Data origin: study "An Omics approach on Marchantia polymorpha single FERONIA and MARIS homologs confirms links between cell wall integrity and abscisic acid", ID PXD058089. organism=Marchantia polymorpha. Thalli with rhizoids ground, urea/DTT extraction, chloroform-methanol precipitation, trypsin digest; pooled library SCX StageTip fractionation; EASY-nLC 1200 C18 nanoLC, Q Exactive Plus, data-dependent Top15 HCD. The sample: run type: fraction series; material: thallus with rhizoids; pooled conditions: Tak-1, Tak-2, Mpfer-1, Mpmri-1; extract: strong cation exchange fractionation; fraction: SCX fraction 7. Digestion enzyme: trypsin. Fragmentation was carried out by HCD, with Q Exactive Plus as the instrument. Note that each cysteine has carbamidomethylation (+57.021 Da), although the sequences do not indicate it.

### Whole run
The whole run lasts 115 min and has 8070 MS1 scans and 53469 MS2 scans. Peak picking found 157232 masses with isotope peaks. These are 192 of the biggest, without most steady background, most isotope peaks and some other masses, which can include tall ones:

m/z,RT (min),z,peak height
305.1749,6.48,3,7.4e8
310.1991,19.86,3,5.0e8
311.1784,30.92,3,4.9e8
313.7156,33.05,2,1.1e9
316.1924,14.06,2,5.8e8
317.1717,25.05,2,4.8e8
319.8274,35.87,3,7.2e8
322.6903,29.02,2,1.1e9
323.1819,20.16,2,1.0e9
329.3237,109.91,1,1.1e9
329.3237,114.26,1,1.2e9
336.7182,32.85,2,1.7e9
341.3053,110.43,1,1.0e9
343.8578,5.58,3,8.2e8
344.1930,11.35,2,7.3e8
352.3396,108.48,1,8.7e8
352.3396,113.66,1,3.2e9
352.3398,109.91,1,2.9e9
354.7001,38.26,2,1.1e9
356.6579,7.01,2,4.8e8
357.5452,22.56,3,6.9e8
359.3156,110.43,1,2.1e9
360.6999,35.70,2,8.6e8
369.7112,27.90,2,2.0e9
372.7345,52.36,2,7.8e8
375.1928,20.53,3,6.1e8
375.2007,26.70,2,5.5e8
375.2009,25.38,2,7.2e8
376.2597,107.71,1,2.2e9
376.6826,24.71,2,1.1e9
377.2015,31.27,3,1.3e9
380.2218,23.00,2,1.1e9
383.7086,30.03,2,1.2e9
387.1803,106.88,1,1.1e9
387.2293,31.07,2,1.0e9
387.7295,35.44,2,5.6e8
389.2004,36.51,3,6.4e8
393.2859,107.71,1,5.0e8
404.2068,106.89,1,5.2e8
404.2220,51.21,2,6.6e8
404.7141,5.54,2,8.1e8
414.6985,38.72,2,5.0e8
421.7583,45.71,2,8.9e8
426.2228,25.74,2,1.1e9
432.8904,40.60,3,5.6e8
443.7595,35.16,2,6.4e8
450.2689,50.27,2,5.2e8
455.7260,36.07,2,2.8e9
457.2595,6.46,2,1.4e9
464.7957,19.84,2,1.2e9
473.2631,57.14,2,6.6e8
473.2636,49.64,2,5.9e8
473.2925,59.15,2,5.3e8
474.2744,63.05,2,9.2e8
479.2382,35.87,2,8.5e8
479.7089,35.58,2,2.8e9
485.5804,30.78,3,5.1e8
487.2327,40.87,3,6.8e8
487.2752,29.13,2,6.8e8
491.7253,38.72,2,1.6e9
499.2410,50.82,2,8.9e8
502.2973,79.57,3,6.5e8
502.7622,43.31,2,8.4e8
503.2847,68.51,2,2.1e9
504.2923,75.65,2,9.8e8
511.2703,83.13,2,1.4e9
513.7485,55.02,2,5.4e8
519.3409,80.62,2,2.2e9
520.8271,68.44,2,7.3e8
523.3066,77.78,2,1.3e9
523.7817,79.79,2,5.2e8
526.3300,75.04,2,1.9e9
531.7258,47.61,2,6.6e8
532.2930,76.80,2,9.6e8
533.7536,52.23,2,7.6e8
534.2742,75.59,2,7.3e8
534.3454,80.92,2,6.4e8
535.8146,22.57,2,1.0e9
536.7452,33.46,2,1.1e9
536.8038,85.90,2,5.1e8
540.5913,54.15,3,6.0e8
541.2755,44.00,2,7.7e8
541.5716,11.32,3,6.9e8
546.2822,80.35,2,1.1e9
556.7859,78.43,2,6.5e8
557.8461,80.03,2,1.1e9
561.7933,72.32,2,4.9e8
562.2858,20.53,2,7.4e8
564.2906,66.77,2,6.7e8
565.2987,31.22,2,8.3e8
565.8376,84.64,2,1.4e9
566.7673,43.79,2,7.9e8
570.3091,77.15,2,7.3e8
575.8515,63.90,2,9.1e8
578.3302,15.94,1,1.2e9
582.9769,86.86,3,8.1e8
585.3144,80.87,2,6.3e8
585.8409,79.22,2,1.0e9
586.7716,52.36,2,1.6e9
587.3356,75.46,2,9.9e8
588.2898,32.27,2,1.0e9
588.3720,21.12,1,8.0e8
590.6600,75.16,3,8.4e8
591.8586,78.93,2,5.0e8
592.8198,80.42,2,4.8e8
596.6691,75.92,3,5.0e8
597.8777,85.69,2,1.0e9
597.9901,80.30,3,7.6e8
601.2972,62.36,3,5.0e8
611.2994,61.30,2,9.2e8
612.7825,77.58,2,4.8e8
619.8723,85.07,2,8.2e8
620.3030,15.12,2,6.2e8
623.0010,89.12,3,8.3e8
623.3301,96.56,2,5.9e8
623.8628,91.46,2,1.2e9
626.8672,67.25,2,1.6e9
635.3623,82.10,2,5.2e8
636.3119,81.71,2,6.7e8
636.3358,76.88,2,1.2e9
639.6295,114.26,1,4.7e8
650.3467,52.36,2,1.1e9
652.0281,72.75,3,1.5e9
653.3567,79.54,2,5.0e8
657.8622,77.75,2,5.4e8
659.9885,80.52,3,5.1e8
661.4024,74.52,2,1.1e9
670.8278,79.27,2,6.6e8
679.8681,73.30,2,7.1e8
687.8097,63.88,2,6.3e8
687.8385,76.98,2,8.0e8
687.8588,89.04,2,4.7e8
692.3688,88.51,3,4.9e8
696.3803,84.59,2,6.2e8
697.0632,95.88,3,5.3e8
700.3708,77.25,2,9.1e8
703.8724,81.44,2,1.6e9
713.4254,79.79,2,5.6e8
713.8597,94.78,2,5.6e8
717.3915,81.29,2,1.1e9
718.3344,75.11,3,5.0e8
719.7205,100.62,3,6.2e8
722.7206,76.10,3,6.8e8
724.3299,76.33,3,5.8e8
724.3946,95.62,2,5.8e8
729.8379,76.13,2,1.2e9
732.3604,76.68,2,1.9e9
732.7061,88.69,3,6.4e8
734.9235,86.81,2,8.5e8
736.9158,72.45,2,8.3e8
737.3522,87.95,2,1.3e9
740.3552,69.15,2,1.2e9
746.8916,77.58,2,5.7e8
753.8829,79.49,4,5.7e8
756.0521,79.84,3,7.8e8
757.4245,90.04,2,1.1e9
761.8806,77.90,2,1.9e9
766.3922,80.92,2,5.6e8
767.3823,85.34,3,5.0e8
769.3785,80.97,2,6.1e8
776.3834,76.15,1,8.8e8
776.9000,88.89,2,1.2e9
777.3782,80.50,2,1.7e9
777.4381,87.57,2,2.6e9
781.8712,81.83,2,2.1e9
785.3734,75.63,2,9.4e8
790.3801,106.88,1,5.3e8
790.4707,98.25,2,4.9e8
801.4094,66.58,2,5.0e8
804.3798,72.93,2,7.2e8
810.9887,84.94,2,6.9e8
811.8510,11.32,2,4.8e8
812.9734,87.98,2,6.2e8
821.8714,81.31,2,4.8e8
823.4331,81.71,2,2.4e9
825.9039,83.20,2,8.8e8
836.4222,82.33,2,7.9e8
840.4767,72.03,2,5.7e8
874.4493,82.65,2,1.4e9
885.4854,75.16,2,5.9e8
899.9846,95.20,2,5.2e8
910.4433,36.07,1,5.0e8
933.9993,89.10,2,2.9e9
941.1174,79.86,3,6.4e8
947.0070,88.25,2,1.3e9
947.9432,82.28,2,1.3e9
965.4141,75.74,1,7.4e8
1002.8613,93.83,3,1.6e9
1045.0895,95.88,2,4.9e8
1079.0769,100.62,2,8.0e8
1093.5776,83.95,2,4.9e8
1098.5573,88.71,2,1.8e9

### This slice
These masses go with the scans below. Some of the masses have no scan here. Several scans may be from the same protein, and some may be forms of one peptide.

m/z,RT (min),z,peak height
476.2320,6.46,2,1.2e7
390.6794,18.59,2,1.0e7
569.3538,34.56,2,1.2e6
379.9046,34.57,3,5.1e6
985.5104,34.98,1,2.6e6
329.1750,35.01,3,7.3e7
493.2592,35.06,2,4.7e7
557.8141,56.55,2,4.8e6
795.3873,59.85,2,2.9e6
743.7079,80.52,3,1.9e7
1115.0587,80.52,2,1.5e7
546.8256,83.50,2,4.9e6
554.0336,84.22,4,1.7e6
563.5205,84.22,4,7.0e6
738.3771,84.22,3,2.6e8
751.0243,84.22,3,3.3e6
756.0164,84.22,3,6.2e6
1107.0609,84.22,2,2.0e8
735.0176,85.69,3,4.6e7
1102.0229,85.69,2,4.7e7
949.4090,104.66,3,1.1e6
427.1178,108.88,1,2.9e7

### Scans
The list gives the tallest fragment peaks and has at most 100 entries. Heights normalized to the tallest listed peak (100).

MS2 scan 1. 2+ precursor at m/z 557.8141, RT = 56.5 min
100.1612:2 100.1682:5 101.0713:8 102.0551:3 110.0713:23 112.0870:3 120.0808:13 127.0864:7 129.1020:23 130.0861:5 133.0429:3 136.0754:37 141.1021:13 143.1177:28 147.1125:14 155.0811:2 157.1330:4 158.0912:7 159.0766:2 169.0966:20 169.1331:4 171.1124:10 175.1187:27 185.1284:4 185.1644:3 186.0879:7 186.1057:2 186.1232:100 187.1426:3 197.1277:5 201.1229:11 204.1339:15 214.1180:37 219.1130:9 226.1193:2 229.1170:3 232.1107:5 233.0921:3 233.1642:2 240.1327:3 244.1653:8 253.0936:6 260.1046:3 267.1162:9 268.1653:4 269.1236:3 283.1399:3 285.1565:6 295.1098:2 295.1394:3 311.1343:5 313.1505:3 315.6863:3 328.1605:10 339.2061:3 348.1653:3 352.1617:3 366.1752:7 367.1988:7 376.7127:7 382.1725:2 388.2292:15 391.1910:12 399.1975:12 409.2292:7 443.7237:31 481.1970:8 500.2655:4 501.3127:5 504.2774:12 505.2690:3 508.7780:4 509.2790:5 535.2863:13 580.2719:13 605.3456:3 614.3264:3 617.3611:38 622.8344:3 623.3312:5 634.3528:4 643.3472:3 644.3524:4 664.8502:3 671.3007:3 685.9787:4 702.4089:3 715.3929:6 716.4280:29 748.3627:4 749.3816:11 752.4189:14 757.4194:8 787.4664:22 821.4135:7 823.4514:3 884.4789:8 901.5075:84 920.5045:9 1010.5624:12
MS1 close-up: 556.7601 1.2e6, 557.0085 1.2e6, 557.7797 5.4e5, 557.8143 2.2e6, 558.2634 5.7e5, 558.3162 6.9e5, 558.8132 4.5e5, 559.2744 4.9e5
Best match: NVNAVLLSER
Probability correct: 99%
Source protein: TOG domain-containing protein (AXG93_4010s1050, A0A176VH40)
Ions assigned: 102.06 = imm. E, 112.09 = imm. R-NH3, 143.12 = internal-AV-CO, 158.09 = y1-NH3, 171.11 = internal-AV, 175.12 = y1, 186.09 = internal-NA, 186.12 = a2, 201.12 = internal-LS, 214.12 = b2, 285.16 = internal-VNA, 311.13 = b3-NH3, 328.16 = b3, 382.17 = b4-NH3, 391.19 = y3, 399.20 = b4, 504.28 = y4, 617.36 = y5, 716.43 = y6, 787.47 = y7, 884.48 = y8-NH3, 901.51 = y8

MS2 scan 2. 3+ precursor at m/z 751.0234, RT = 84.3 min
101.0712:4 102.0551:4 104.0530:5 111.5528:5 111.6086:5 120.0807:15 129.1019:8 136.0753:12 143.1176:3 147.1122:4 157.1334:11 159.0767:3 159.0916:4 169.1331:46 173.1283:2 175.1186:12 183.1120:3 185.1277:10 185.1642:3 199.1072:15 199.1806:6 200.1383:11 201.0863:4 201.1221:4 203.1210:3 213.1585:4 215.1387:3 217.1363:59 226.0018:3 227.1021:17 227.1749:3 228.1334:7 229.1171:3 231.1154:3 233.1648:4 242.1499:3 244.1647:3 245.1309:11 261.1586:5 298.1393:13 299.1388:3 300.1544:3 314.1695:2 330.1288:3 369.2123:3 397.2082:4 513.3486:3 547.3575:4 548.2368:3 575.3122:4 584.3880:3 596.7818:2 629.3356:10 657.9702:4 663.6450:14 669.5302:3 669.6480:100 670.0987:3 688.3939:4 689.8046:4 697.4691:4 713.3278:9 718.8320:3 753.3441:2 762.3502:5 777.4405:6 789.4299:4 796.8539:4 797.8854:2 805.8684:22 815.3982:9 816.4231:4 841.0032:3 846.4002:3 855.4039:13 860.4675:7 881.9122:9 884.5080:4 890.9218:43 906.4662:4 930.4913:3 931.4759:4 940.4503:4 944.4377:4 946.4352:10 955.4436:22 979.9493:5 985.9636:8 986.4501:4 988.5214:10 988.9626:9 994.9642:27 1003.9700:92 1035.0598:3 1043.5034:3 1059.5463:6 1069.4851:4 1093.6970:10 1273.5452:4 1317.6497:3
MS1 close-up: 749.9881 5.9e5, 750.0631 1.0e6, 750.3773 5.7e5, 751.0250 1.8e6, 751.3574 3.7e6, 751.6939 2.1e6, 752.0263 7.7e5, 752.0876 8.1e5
Best match: IMPEAVSSIEIVEGEGGPGSVR and a calcium ion in place of two protons (+37.947 Da), position not fixed by the fragments
Probability correct: 90%
Source protein: a variant or close relative of Bet v I/Major latex protein domain-containing protein (AXG93_4776s1190, A0A176VUB5)
Ions assigned: 102.06 = imm. E, 104.05 = imm. M, 173.13 = internal-SI-CO, 175.12 = y1, 183.11 = internal-SI-H2O, 185.16 = internal-IV-CO, 199.11 = internal-PE-CO, 201.09 = internal-EA, 201.12 = internal-SI, 213.16 = internal-IV, 217.14 = a2, 227.10 = internal-PE, 229.12 = internal-VE, 245.13 = b2, 298.14 = internal-PEA, 300.15 = internal-EAV, 397.21 = internal-PEAV, 629.34 = y7, 669.65 = y20 3+, 713.33 = y21 3+, 718.83 = y14 2+, 753.34 = y15-H2O 2+, 762.35 = y15 2+, 805.87 = y16 2+, 815.40 = b8, 846.40 = y17-H2O 2+, 855.40 = y17 2+, 881.91 = y18-H2O 2+, 890.92 = y18 2+, 944.44 = y10, 946.44 = y19-H2O 2+, 955.44 = y19 2+, 994.96 = y20-H2O 2+, 1003.97 = y20 2+, 1043.50 = y11, 1069.49 = y21 2+

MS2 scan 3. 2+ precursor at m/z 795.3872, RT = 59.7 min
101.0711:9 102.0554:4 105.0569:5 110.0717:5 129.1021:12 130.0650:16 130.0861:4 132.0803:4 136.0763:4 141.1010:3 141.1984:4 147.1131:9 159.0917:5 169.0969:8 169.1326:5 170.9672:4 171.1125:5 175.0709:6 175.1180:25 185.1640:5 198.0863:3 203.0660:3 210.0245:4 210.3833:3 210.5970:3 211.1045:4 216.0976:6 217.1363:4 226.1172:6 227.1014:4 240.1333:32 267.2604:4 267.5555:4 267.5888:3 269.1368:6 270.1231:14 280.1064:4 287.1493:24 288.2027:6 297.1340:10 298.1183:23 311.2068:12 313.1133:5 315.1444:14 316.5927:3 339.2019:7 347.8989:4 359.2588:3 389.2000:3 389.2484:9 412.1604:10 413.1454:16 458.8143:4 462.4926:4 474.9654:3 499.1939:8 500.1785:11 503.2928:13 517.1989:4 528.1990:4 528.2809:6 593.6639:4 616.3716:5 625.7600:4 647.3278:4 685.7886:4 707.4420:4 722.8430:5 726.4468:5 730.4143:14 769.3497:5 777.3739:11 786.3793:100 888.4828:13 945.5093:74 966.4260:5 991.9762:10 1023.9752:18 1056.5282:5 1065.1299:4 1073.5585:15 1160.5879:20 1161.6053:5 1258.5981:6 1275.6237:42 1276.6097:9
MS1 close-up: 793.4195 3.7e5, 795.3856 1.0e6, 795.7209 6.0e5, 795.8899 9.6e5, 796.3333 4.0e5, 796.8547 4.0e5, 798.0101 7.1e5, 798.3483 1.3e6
Best match: QWDSQGGTNLNTLR
Probability correct: 99%
Source protein: Autophagy-related protein 16 domain-containing protein (AXG93_4201s1020, A0A176WBJ5)
Ions assigned: 101.07 = a1, 159.09 = imm. W, 175.07 = internal-DS-CO, 175.12 = y1, 198.09 = internal-SQ-H2O, 203.07 = internal-DS, 216.10 = internal-SQ, 287.15 = a2, 288.20 = y2, 297.13 = b2-H2O, 298.12 = b2-NH3, 315.14 = b2, 389.25 = y3, 412.16 = b3-H2O, 413.15 = b3-NH3, 499.19 = b4-H2O, 500.18 = b4-NH3, 503.29 = y4, 517.20 = b4, 528.28 = y10-H2O 2+, 616.37 = y5, 722.84 = y13-NH3 2+, 730.41 = y6, 786.38 = precursor-H2O 2+, 888.48 = y8, 945.51 = y9, 1056.53 = y10-NH3, 1073.56 = y10, 1160.59 = y11, 1258.60 = y12-NH3, 1275.62 = y12

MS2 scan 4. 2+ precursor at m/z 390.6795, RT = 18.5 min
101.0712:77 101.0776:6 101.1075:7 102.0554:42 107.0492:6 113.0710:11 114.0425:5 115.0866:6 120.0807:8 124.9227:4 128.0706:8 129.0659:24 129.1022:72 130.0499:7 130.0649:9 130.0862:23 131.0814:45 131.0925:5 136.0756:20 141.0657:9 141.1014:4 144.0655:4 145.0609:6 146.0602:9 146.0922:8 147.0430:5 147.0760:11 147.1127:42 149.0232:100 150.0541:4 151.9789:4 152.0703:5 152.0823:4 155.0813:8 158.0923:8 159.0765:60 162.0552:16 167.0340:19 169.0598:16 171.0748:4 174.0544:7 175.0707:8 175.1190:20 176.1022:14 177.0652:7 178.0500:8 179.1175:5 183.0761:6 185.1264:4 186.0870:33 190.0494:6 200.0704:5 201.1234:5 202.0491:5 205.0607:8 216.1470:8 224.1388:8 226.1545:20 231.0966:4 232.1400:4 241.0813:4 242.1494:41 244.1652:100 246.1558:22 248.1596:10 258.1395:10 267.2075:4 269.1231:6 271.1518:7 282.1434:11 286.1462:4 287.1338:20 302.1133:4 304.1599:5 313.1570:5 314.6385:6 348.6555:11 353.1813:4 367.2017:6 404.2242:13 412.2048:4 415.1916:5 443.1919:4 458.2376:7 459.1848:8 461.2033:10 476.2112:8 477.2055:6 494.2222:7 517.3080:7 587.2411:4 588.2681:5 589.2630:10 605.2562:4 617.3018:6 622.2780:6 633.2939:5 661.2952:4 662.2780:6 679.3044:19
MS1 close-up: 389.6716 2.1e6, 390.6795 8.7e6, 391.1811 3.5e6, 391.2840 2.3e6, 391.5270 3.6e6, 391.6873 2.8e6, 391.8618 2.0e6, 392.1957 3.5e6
Best match: TGQDTMK
Probability correct: 50%
Source protein: Carboxypeptidase (AXG93_3986s1210, A0A176VTH6), if the peptide is right
Ions assigned: 101.07 = imm. Q, 101.11 = imm. K, 129.10 = y1-H2O, 130.09 = y1-NH3, 131.08 = a2, 141.07 = b2-H2O, 147.11 = y1, 159.08 = b2, 269.12 = b3-H2O, 287.13 = b3, 476.21 = y4-H2O, 477.21 = y4-NH3, 494.22 = y4, 605.26 = y5-NH3, 622.28 = y5, 661.30 = y6-H2O, 662.28 = y6-NH3, 679.30 = y6

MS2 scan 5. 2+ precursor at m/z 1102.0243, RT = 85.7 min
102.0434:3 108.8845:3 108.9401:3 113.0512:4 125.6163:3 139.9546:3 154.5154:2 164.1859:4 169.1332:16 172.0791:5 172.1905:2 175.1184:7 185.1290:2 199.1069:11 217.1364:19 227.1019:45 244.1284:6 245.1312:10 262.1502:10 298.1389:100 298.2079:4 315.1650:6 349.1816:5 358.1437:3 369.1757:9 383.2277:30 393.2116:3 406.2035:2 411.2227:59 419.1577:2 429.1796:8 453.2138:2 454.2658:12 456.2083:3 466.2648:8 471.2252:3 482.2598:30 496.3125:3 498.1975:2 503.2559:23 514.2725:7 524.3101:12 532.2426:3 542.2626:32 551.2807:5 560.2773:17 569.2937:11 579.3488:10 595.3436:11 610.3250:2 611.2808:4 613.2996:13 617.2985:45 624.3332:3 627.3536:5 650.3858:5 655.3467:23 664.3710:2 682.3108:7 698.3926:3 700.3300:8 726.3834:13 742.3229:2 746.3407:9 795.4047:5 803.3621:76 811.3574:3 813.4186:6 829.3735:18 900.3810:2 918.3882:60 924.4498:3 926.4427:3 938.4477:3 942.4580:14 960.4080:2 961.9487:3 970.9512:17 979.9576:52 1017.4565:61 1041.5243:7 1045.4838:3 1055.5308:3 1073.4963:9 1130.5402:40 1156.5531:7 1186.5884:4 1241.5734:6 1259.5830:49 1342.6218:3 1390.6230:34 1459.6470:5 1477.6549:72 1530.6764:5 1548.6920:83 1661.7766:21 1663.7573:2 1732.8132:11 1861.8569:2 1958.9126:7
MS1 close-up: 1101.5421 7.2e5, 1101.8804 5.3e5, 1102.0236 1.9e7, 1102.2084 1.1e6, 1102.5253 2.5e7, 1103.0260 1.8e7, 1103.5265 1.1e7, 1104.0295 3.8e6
Best match: LMPEAIASMEIVDGEGGPGSSR
Probability correct: 99%
Source protein: Bet v I/Major latex protein domain-containing protein (AXG93_4776s1190, A0A176VUB5)
Ions assigned: 175.12 = y1, 185.13 = internal-AI, 199.11 = internal-PE-CO, 217.14 = a2, 227.10 = internal-PE, 245.13 = b2, 262.15 = y2, 298.14 = internal-PEA, 349.18 = y3, 358.14 = internal-MPE, 406.20 = y4, 411.22 = internal-PEAI, 419.16 = internal-ASME, 429.18 = internal-MPEA, 453.21 = b4-H2O, 471.23 = b4, 482.26 = internal-PEAIA, 503.26 = y5, 542.26 = b5, 560.28 = y6, 569.29 = internal-PEAIAS, 617.30 = y7, 627.35 = a6, 655.35 = b6, 698.39 = a7, 726.38 = b7, 746.34 = y8, 795.40 = b8-H2O, 803.36 = y9, 813.42 = b8, 900.38 = y10-H2O, 918.39 = y10, 926.44 = b9-H2O, 970.95 = y20-H2O 2+, 979.96 = y20 2+, 1017.46 = y11, 1045.48 = y21 2+, 1073.50 = b10, 1130.54 = y12, 1186.59 = b11, 1241.57 = y13-H2O, 1259.58 = y13, 1390.62 = y14, 1459.65 = y15-H2O, 1477.65 = y15, 1530.68 = y16-H2O, 1548.69 = y16, 1661.78 = y17, 1732.81 = y18, 1861.86 = y19, 1958.91 = y20

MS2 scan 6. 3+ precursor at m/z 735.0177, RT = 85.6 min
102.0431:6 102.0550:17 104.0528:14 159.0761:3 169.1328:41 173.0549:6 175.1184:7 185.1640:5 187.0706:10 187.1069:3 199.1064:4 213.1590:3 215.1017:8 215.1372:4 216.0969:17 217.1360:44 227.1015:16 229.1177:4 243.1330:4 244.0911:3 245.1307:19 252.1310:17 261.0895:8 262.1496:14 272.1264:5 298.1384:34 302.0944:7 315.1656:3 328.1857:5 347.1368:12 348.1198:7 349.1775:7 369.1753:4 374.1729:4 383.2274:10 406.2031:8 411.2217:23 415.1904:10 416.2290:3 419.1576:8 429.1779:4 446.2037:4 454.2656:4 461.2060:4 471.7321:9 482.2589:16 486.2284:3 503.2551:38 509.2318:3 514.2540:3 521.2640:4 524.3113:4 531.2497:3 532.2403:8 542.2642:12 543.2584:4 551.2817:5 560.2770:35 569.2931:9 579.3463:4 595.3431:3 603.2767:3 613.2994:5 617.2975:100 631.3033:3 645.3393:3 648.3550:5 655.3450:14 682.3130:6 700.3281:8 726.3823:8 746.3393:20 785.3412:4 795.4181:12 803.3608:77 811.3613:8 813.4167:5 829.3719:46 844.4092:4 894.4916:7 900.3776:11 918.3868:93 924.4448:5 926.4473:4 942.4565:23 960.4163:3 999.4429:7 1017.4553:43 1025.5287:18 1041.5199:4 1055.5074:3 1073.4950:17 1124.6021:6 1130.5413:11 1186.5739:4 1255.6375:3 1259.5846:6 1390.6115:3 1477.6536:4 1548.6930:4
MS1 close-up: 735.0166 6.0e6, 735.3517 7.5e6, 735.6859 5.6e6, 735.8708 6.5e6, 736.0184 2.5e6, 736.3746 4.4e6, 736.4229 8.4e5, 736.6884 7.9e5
The same neutral mass as scan 5, in a different charge state and at about the same time. Shared peaks include that scan's y9, y10, y11, y12, y13, y14, y15 and y16.
Best match: LMPEAIASMEIVDGEGGPGSSR
Probability correct: 99%
Source protein: Bet v I/Major latex protein domain-containing protein (AXG93_4776s1190, A0A176VUB5)
Ions assigned: 102.06 = imm. E, 104.05 = imm. M, 159.08 = internal-AS, 173.05 = internal-DG, 175.12 = y1, 185.16 = internal-IV-CO, 187.07 = internal-GE, 187.11 = internal-VD-CO, 199.11 = internal-PE-CO, 213.16 = internal-IV, 215.10 = internal-VD, 215.14 = internal-EI-CO, 217.14 = a2, 227.10 = internal-PE, 243.13 = internal-EI, 244.09 = internal-GEG, 245.13 = b2, 252.13 = y5 2+, 261.09 = internal-ME, 262.15 = y2, 272.13 = y6-NH3 2+, 298.14 = internal-PEA, 302.09 = internal-DGE, 328.19 = internal-IVD, 348.12 = internal-SME, 349.18 = y3, 374.17 = internal-MEI, 406.20 = y4, 411.22 = internal-PEAI, 419.16 = internal-ASME, 429.18 = internal-MPEA, 461.21 = internal-SMEI, 482.26 = internal-PEAIA, 486.23 = y5-NH3, 503.26 = y5, 509.23 = y11 2+, 542.26 = b5, 560.28 = y6, 569.29 = internal-PEAIAS, 617.30 = y7, 655.35 = b6, 726.38 = b7, 746.34 = y8, 803.36 = y9, 813.42 = b8, 900.38 = y10-H2O, 918.39 = y10, 926.45 = b9-H2O, 999.44 = y11-H2O, 1017.46 = y11, 1073.50 = b10, 1130.54 = y12, 1186.57 = b11, 1259.58 = y13, 1390.61 = y14, 1477.65 = y15, 1548.69 = y16
Another precursor seems to contribute: TNMVMVFGEITTK [z=2] - 216.10 = b2, 347.14 = b3, 446.20 = b4, 648.36 = y6, 795.42 = y7, 894.49 = y8, 1025.53 = y9, 1124.60 = y10, 1255.64 = y11

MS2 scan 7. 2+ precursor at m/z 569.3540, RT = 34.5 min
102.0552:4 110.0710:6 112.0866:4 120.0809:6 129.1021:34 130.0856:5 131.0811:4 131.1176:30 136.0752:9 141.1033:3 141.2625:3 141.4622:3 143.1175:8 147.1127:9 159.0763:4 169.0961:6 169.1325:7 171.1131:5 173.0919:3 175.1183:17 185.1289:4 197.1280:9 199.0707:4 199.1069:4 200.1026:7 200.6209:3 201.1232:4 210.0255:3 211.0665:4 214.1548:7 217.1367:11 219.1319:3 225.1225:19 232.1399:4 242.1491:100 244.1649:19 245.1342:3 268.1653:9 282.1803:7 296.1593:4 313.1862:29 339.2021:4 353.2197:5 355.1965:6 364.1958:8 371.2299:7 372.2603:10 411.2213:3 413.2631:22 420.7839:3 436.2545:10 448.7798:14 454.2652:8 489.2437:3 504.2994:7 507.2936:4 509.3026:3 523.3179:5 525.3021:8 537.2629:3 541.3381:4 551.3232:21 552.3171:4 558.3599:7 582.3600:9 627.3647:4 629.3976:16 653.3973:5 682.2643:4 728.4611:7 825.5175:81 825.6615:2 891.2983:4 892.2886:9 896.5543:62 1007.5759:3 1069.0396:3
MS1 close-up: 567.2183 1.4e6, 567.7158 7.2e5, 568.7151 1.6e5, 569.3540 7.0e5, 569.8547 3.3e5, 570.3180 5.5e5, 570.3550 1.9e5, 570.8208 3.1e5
Best match: LQAPVASVKPK
Probability correct: 99%
Source protein: TOG domain-containing protein (AXG93_4010s1050, A0A176VH40)
Ions assigned: 129.10 = y1-H2O, 130.09 = y1-NH3, 131.08 = internal-AS-CO, 141.10 = internal-AP-CO, 143.12 = internal-VA-CO, 147.11 = y1, 159.08 = internal-AS, 169.10 = internal-AP, 169.13 = internal-PV-CO, 171.11 = internal-VA, 197.13 = internal-PV, 200.10 = internal-QA, 214.15 = a2, 225.12 = b2-NH3, 242.15 = b2, 244.16 = y2, 268.17 = internal-APV, 296.16 = b3-NH3, 313.19 = b3, 339.20 = internal-APVA, 355.20 = internal-PVAS, 372.26 = y3, 413.26 = y8 2+, 448.78 = y9 2+, 454.27 = internal-PVASV, 504.30 = y10-NH3 2+, 509.30 = b5, 541.34 = y5-NH3, 558.36 = y5, 582.36 = internal-PVASVK, 629.40 = y6, 728.46 = y7, 825.52 = y8, 896.55 = y9, 1007.58 = y10-NH3

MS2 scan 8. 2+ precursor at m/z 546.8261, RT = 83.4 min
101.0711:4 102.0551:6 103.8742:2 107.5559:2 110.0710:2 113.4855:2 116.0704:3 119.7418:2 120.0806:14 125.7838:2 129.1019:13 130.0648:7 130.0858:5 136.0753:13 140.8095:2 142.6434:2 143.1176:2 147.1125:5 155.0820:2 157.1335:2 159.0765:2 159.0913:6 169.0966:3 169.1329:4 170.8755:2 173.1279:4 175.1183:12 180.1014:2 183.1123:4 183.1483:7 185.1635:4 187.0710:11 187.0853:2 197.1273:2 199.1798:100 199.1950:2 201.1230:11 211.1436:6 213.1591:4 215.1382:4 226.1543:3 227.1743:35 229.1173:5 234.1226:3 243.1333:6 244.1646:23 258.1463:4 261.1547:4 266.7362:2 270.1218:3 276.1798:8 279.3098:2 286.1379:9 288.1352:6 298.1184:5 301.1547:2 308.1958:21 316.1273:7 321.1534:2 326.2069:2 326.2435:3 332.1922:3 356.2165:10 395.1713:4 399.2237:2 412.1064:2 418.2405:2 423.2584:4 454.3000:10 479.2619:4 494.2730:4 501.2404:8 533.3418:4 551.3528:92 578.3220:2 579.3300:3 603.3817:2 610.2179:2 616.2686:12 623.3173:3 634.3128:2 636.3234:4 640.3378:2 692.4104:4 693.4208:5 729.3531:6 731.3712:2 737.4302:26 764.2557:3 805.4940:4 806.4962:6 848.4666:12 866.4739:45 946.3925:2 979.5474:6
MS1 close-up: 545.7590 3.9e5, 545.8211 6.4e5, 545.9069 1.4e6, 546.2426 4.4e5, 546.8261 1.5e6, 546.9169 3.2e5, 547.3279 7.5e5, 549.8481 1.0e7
Best match: LIEWPPLPK
Probability correct: 99%
Source protein: Uncharacterized protein (AXG93_1860s1150, A0A176VHP0)
Ions assigned: 102.06 = imm. E, 129.10 = y1-H2O, 130.09 = y1-NH3, 147.11 = y1, 159.09 = imm. W, 183.15 = internal-PL-CO, 199.18 = a2, 211.14 = internal-PL, 215.14 = internal-IE-CO, 226.15 = y2-H2O, 227.17 = b2, 243.13 = internal-IE, 244.16 = y2, 276.18 = y5 2+, 288.14 = internal-EW-CO, 298.12 = internal-EW-H2O, 308.20 = internal-PPL, 316.13 = internal-EW, 356.22 = b3, 454.30 = y4, 494.27 = internal-WPPL, 551.35 = y5, 737.43 = y6, 848.47 = y7-H2O, 866.47 = y7
Another precursor seems to contribute: DAVLLVFANK [z=2] - 187.07 = b2, 261.15 = y2, 286.14 = b3, 332.19 = y3, 399.22 = b4, 479.26 = y4

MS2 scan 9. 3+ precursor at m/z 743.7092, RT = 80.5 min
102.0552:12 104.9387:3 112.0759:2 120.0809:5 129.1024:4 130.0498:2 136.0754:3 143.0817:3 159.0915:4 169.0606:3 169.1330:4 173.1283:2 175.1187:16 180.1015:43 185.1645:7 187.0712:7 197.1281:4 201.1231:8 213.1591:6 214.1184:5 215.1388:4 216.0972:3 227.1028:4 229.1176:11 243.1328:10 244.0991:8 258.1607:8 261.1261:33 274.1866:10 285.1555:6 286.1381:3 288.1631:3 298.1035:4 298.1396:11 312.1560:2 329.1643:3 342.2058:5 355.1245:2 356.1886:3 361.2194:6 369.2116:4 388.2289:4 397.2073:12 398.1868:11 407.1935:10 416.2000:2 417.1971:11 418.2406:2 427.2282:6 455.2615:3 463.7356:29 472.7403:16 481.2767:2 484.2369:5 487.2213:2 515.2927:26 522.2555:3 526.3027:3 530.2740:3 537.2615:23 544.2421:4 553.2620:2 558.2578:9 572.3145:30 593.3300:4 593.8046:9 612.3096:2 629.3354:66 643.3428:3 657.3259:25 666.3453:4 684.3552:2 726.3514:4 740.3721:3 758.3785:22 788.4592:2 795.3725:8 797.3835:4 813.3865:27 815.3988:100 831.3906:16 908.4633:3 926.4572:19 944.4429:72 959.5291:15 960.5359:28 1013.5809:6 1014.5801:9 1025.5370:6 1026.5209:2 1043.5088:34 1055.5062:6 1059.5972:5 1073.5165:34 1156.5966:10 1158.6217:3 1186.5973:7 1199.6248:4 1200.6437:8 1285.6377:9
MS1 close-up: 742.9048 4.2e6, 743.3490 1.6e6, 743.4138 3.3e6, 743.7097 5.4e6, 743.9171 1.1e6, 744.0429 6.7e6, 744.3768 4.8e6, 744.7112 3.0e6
Compared with scan 2, this peptide measures about 21.94 Da lighter. Shared peaks include that scan's y1, y7, y10 and y11.
Best match: IM(ox)PEAVSSIEIVEGEGGPGSVR
Probability correct: 99%
Source protein: a variant or close relative of Bet v I/Major latex protein domain-containing protein (AXG93_4776s1190, A0A176VUB5)
Ions assigned: 102.06 = imm. E, 169.06 = internal-EG-H2O, 173.13 = internal-SI-CO, 175.12 = y1, 185.16 = internal-IV-CO, 187.07 = internal-EG, 197.13 = b2-CH4SO, 201.12 = internal-SI, 213.16 = internal-IV, 215.14 = internal-IE-CO, 227.10 = internal-PE, 229.12 = internal-VE, 243.13 = internal-IE, 261.13 = b2, 274.19 = y2, 286.14 = internal-VEG, 298.14 = internal-PEA, 361.22 = y3, 397.21 = internal-PEAV, 417.20 = internal-SSIE, 418.24 = y4, 484.24 = internal-PEAVS, 487.22 = b4, 515.29 = y5, 522.26 = y11 2+, 558.26 = b5, 572.31 = y6, 593.33 = b6-CH4SO, 612.31 = y7-NH3, 629.34 = y7, 657.33 = b6, 726.35 = b7-H2O, 740.37 = y8-H2O, 758.38 = y8, 797.38 = y9-H2O, 813.39 = b8-H2O, 815.40 = y9, 831.39 = b8, 926.46 = b9-H2O, 944.44 = y10, 1043.51 = y11, 1055.51 = b10-H2O, 1073.52 = b10, 1156.60 = y12, 1186.60 = b11, 1285.64 = y13

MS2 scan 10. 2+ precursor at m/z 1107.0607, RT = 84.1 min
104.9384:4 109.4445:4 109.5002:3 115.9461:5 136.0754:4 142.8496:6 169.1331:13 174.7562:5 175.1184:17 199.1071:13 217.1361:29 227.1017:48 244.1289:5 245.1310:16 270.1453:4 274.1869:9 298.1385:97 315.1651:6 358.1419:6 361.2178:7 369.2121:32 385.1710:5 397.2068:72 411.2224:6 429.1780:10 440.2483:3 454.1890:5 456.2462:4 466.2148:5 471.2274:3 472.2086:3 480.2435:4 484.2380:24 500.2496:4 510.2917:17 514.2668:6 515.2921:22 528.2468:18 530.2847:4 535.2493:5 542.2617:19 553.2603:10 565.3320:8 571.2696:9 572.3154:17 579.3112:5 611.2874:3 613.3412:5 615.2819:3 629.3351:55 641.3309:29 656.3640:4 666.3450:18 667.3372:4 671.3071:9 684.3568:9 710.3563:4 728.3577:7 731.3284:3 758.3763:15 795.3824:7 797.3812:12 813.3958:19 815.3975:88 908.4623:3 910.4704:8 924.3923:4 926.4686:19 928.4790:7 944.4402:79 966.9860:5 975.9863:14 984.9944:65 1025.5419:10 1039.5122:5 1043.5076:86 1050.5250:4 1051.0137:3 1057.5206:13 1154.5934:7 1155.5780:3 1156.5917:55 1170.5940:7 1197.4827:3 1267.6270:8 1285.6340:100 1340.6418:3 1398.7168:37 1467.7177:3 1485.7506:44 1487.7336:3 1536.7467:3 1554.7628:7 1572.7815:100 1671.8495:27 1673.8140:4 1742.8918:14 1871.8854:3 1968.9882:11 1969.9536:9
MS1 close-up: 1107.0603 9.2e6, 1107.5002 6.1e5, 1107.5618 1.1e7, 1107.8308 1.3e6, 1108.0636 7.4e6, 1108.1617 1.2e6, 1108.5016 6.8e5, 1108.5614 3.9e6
Against scan 9, the neutral mass is about 16.00 Da lighter. Shared peaks include that scan's y5, y6, y7, y8, y10, y11, y12 and y13. Shifted by that mass: scan 9's b2 to 245.13, b4 to 471.23, b5 to 542.26, b6 to 641.33, b8 to 815.40.
Best match: IMPEAVSSIEIVEGEGGPGSVR
Probability correct: 99%
Source protein: a variant or close relative of Bet v I/Major latex protein domain-containing protein (AXG93_4776s1190, A0A176VUB5)
Ions assigned: 175.12 = y1, 199.11 = internal-PE-CO, 217.14 = a2, 227.10 = internal-PE, 244.13 = internal-GSV, 245.13 = b2, 274.19 = y2, 298.14 = internal-PEA, 358.14 = internal-MPE, 361.22 = y3, 397.21 = internal-PEAV, 429.18 = internal-MPEA, 471.23 = b4, 484.24 = internal-PEAVS, 514.27 = a5, 515.29 = y5, 542.26 = b5, 571.27 = internal-PEAVSS, 572.32 = y6, 629.34 = y7, 641.33 = b6, 710.36 = b7-H2O, 728.36 = b7, 758.38 = y8, 797.38 = b8-H2O, 815.40 = b8, 910.47 = b9-H2O, 928.48 = b9, 944.44 = y10, 975.99 = y20-H2O 2+, 984.99 = y20 2+, 1039.51 = b10-H2O, 1043.51 = y11, 1057.52 = b10, 1156.59 = y12, 1170.59 = b11, 1267.63 = y13-H2O, 1285.63 = y13, 1398.72 = b13, 1485.75 = y15, 1554.76 = y16-H2O, 1572.78 = y16, 1671.85 = y17, 1742.89 = y18, 1968.99 = y20

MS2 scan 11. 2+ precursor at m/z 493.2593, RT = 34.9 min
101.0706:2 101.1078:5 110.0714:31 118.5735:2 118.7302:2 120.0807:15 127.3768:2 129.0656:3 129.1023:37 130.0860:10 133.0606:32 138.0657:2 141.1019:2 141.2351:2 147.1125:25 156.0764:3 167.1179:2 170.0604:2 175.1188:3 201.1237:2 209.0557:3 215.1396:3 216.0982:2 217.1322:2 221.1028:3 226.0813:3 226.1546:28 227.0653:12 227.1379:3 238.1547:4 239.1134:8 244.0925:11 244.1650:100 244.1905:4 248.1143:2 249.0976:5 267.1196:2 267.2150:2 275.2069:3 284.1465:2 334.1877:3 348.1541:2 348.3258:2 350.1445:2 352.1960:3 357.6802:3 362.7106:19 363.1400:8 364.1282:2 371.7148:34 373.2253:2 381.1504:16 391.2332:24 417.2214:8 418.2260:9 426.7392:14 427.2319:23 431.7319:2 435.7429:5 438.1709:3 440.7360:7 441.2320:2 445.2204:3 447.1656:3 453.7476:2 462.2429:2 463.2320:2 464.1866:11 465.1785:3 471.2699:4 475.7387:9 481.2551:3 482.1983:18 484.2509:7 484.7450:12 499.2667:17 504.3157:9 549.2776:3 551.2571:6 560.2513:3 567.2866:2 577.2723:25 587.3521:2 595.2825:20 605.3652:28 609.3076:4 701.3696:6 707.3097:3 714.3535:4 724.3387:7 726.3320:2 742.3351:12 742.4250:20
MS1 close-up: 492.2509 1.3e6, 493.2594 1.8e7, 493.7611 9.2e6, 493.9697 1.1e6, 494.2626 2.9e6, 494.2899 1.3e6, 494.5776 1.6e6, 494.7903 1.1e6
Best match: DQHTIFPK
Probability correct: 99%
Source protein: Bet v I/Major latex protein domain-containing protein (AXG93_4776s1190, A0A176VUB5)
Ions assigned: 101.07 = imm. Q, 101.11 = imm. K, 110.07 = imm. H, 120.08 = imm. F, 129.10 = y1-H2O, 130.09 = y1-NH3, 147.11 = y1, 215.14 = internal-TI, 216.10 = a2, 221.10 = internal-HT-H2O, 226.08 = b2-H2O, 226.15 = y2-H2O, 227.07 = b2-NH3, 227.14 = y2-NH3, 239.11 = internal-HT, 244.09 = b2, 244.17 = y2, 334.19 = internal-HTI-H2O, 352.20 = internal-HTI, 362.71 = y6-H2O 2+, 363.14 = b3-H2O, 364.13 = b3-NH3, 371.71 = y6 2+, 373.23 = y3-H2O, 381.15 = b3, 391.23 = y3, 426.74 = y7-H2O 2+, 427.23 = y7-NH3 2+, 435.74 = y7 2+, 464.19 = b4-H2O, 482.20 = b4, 484.25 = precursor-H2O 2+, 484.75 = precursor-NH3 2+, 499.27 = internal-HTIF, 504.32 = y4, 567.29 = a5, 577.27 = b5-H2O, 587.35 = y5-H2O, 595.28 = b5, 605.37 = y5, 724.34 = b6-H2O, 742.43 = y6

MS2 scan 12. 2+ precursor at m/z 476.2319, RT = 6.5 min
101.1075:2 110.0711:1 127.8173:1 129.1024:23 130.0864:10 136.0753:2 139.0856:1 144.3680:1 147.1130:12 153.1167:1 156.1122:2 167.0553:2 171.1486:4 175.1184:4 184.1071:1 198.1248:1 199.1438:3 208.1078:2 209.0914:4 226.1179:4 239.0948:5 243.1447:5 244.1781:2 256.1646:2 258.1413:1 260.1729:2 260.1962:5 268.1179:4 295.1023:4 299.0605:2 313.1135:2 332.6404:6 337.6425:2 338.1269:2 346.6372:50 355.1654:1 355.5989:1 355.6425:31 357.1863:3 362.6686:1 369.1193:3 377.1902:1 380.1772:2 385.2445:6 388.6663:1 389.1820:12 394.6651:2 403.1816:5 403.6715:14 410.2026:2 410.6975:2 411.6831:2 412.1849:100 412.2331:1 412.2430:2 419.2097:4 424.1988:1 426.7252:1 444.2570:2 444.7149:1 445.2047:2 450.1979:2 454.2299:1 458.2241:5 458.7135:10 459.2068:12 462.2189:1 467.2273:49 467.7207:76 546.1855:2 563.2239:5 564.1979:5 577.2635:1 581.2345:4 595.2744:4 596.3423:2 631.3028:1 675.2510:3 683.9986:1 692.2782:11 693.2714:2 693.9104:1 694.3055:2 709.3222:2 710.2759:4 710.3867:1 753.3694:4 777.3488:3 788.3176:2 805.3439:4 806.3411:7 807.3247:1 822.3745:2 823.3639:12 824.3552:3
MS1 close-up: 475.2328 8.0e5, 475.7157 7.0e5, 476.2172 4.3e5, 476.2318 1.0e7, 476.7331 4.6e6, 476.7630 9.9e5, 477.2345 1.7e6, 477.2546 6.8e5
Best match: unknown

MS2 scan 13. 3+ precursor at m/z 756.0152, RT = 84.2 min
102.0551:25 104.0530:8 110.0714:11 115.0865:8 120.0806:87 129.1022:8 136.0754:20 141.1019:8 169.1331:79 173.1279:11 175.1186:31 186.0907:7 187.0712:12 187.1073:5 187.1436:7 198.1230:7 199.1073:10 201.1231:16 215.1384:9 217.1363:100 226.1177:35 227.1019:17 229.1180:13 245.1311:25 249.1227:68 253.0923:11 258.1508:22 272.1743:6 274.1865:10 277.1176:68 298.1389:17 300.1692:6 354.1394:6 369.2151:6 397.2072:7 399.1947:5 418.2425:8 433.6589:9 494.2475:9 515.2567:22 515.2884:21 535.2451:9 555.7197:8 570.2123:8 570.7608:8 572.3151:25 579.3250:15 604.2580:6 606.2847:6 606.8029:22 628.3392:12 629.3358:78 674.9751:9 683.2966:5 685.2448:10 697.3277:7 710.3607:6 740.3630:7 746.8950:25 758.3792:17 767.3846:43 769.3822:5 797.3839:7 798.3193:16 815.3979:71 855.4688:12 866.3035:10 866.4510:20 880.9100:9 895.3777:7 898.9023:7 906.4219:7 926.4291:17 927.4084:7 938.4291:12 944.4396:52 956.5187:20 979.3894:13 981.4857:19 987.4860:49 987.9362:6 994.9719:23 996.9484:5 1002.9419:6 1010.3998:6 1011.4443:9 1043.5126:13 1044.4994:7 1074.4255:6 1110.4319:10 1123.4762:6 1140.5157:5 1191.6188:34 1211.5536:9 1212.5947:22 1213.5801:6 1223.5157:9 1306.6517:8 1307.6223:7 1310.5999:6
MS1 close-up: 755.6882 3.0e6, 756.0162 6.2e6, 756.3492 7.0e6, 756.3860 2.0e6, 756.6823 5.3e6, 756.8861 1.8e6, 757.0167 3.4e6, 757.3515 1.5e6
Relative to scan 10, the neutral mass is about 52.92 Da heavier. Shared peaks include that scan's y1, y2, y5, y6, y7, y8, y10 and y11. Moved by the same mass, divided by the ion's charge: scan 10's b10 to 1110.43, b11 to 1223.52, y20 2+ to 1011.44.
Best match: IMPEAVSSIEIVEGEGGPGSVR + an iron(III) ion in place of three protons (+52.911 Da) (site open)
Probability correct: 90%
Source protein: a variant or close relative of Bet v I/Major latex protein domain-containing protein (AXG93_4776s1190, A0A176VUB5)
Ions assigned: 102.06 = imm. E, 104.05 = imm. M, 175.12 = y1, 217.14 = a2, 245.13 = b2, 258.15 = y5 2+, 274.19 = y2, 298.14 = internal-PEA, 397.21 = internal-PEAV, 399.19 = y9-H2O 2+, 418.24 = y4, 515.29 = y5, 572.32 = y6, 629.34 = y7, 710.36 = b7-H2O, 740.36 = y8-H2O, 758.38 = y8, 797.38 = b8-H2O, 815.40 = b8, 926.43 = y10-H2O, 927.41 = y10-NH3, 944.44 = y10, 1002.94 = y20-NH3 2+, 1011.44 = y20 2+, 1043.51 = y11, 1110.43 = b10, 1223.52 = b11

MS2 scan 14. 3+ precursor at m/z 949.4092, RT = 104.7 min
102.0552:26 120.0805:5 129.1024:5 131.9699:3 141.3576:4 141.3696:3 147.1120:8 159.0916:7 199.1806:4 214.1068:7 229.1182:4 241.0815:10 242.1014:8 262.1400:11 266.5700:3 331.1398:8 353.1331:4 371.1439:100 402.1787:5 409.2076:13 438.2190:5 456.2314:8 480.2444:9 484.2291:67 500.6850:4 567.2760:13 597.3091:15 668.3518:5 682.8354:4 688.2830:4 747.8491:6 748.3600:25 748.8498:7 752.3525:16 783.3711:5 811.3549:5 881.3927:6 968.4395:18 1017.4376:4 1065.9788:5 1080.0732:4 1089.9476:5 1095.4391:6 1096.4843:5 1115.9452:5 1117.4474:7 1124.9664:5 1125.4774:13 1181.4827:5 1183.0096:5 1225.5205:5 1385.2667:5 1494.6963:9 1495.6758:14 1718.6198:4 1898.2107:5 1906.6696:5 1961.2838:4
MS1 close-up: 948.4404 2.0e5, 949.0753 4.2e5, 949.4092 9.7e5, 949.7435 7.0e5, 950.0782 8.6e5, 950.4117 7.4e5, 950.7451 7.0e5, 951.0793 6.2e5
Best match: unidentified

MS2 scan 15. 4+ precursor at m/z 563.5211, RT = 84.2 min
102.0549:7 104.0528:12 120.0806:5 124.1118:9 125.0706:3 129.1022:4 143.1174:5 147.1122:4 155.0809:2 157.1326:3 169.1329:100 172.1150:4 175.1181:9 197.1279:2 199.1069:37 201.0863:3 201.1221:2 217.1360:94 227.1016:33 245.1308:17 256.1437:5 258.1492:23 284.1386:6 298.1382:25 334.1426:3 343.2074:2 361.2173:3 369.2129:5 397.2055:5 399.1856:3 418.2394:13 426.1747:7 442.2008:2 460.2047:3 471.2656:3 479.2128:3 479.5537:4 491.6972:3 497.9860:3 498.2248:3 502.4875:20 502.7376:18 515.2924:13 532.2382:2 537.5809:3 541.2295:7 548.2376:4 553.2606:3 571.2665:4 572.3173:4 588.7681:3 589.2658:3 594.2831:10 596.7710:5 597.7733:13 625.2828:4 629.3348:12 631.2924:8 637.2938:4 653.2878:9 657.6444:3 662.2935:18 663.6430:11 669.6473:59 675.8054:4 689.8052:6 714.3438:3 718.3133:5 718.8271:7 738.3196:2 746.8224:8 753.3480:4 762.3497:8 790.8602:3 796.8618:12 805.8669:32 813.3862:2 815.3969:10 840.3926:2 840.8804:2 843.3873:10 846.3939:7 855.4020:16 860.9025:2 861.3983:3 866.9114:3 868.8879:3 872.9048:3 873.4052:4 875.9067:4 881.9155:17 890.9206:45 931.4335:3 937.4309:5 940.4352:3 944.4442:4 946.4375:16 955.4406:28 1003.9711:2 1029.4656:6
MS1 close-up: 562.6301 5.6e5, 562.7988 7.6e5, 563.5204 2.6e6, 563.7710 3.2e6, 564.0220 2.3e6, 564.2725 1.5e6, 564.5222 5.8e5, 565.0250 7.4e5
The same neutral mass as scan 2, in a different charge state and at about the same time. A modification may sit on another residue here, which would move the fragments between the two sites. The peaks in common include that scan's y1, y7, y15 2+, y16 2+, y17 2+, y18 2+, y19 2+ and y20 2+.
Best match: IMPEAVSSIEIVEGEGGPGSVR with a calcium ion in place of two protons (+37.947 Da); the site is not settled
Probability correct: 90%
Source protein: a variant or close relative of Bet v I/Major latex protein domain-containing protein (AXG93_4776s1190, A0A176VUB5)
Ions assigned: 102.05 = imm. E, 104.05 = imm. M, 155.08 = internal-GP, 175.12 = y1, 199.11 = internal-PE-CO, 201.09 = internal-EA, 201.12 = internal-SI, 217.14 = a2, 227.10 = internal-PE, 245.13 = b2, 258.15 = y5 2+, 298.14 = internal-PEA, 343.21 = y3-H2O, 361.22 = y3, 397.21 = internal-PEAV, 418.24 = y4, 491.70 = y10 2+, 502.49 = y20 4+, 502.74 = y20 4+ isotope, 515.29 = y5, 541.23 = y11 2+, 571.27 = internal-PEAVSS, 572.32 = y6, 588.77 = y12-H2O 2+, 589.27 = y12-H2O 2+ isotope, 597.77 = y12 2+, 629.33 = y7, 653.29 = y13-H2O 2+, 662.29 = y13 2+, 753.35 = y15-H2O 2+, 762.35 = y15 2+, 796.86 = y16-H2O 2+, 805.87 = y16 2+, 815.40 = b8, 846.39 = y17-H2O 2+, 855.40 = y17 2+, 881.92 = y18-H2O 2+, 890.92 = y18 2+, 946.44 = y19-H2O 2+, 955.44 = y19 2+, 1003.97 = y20 2+

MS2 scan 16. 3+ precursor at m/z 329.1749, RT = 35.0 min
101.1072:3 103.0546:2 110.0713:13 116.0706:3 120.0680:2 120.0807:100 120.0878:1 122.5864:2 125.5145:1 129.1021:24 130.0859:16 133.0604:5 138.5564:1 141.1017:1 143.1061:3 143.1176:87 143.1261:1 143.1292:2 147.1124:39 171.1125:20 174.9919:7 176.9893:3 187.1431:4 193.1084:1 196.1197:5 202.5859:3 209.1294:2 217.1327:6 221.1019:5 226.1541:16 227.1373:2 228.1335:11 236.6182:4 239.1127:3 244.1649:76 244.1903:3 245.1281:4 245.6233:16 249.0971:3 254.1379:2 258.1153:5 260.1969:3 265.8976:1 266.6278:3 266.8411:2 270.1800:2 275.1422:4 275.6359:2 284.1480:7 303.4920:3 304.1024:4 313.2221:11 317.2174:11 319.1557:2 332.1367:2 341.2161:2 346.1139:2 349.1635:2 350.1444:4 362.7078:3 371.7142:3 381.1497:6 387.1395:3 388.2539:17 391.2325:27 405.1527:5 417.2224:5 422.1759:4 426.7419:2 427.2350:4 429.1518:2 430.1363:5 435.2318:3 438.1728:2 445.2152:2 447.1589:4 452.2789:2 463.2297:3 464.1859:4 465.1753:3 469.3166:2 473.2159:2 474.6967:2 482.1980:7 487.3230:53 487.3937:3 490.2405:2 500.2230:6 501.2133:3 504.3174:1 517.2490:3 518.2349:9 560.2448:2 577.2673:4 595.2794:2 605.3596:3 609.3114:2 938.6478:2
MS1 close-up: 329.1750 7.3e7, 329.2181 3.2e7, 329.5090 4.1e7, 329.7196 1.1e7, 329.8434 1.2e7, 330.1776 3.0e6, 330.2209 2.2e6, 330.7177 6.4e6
Same neutral mass as scan 11, at another charge and at about the same time. Recurring here: scan 11's b4, b5, y1, y2, y3, y4, y5 and y6 2+.
Best match: DQHTIFPK
Probability correct: 99%
Source protein: Bet v I/Major latex protein domain-containing protein (AXG93_4776s1190, A0A176VUB5)
Ions assigned: 101.11 = imm. K, 110.07 = imm. H, 120.08 = imm. F, 122.59 = y2 2+, 129.10 = y1-H2O, 130.09 = y1-NH3, 147.11 = y1, 196.12 = y3 2+, 217.13 = internal-FP-CO, 221.10 = internal-HT-H2O, 226.15 = y2-H2O, 227.14 = y2-NH3, 239.11 = internal-HT, 244.16 = y2, 245.13 = internal-FP, 362.71 = y6-H2O 2+, 371.71 = y6 2+, 381.15 = b3, 391.23 = y3, 426.74 = y7-H2O 2+, 427.24 = y7-NH3 2+, 464.19 = b4-H2O, 465.18 = b4-NH3, 482.20 = b4, 504.32 = y4, 577.27 = b5-H2O, 595.28 = b5, 605.36 = y5

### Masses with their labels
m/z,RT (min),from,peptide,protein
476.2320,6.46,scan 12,unlabelled,-
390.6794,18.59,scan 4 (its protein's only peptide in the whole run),TGQDTMK (uncertain),"Carboxypeptidase (A0A176VTH6), if the peptide is right (rests on one peptide)"
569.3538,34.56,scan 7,LQAPVASVKPK,TOG domain-containing protein (A0A176VH40)
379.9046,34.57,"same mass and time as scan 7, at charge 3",LQAPVASVKPK,TOG domain-containing protein (A0A176VH40)
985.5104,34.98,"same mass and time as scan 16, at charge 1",DQHTIFPK,Bet v I/Major latex protein domain-containing protein (A0A176VUB5)
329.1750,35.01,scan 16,DQHTIFPK,Bet v I/Major latex protein domain-containing protein (A0A176VUB5)
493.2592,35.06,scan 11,DQHTIFPK,Bet v I/Major latex protein domain-containing protein (A0A176VUB5)
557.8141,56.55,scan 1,NVNAVLLSER,TOG domain-containing protein (A0A176VH40)
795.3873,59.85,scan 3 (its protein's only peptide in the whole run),QWDSQGGTNLNTLR,Autophagy-related protein 16 domain-containing protein (A0A176WBJ5) (rests on one peptide)
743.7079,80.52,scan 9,IM(ox)PEAVSSIEIVEGEGGPGSVR,a variant or close relative of Bet v I/Major latex protein domain-containing protein (A0A176VUB5)
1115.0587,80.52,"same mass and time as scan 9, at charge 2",IM(ox)PEAVSSIEIVEGEGGPGSVR,a variant or close relative of Bet v I/Major latex protein domain-containing protein (A0A176VUB5)
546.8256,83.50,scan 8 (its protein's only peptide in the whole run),LIEWPPLPK,Uncharacterized protein (A0A176VHP0) (rests on one peptide)
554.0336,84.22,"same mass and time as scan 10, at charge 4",IMPEAVSSIEIVEGEGGPGSVR,a variant or close relative of Bet v I/Major latex protein domain-containing protein (A0A176VUB5)
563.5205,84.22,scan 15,"IMPEAVSSIEIVEGEGGPGSVR plus a calcium ion in place of two protons (+37.947 Da), site not determined",a variant or close relative of Bet v I/Major latex protein domain-containing protein (A0A176VUB5)
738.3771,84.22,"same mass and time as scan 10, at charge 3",IMPEAVSSIEIVEGEGGPGSVR,a variant or close relative of Bet v I/Major latex protein domain-containing protein (A0A176VUB5)
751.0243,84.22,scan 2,"IMPEAVSSIEIVEGEGGPGSVR plus a calcium ion in place of two protons (+37.947 Da), site not determined",a variant or close relative of Bet v I/Major latex protein domain-containing protein (A0A176VUB5)
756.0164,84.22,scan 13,IMPEAVSSIEIVEGEGGPGSVR with an iron(III) ion in place of three protons (+52.911 Da); the site is not settled,a variant or close relative of Bet v I/Major latex protein domain-containing protein (A0A176VUB5)
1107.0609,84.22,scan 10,IMPEAVSSIEIVEGEGGPGSVR,a variant or close relative of Bet v I/Major latex protein domain-containing protein (A0A176VUB5)
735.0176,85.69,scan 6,LMPEAIASMEIVDGEGGPGSSR,Bet v I/Major latex protein domain-containing protein (A0A176VUB5)
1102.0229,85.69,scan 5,LMPEAIASMEIVDGEGGPGSSR,Bet v I/Major latex protein domain-containing protein (A0A176VUB5)
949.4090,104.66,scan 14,unlabelled,-
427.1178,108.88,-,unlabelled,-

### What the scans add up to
- Scans 1 and 7: 2 peptides of TOG domain-containing protein (AXG93_4010s1050, A0A176VH40). These scans cover residues 114-123 and 155-165 of its 443 residues.
- Scans 2, 5, 6, 9, 10, 11, 13, 15 and 16: 3 peptides of Bet v I/Major latex protein domain-containing protein (AXG93_4776s1190, A0A176VUB5) or of its close relatives.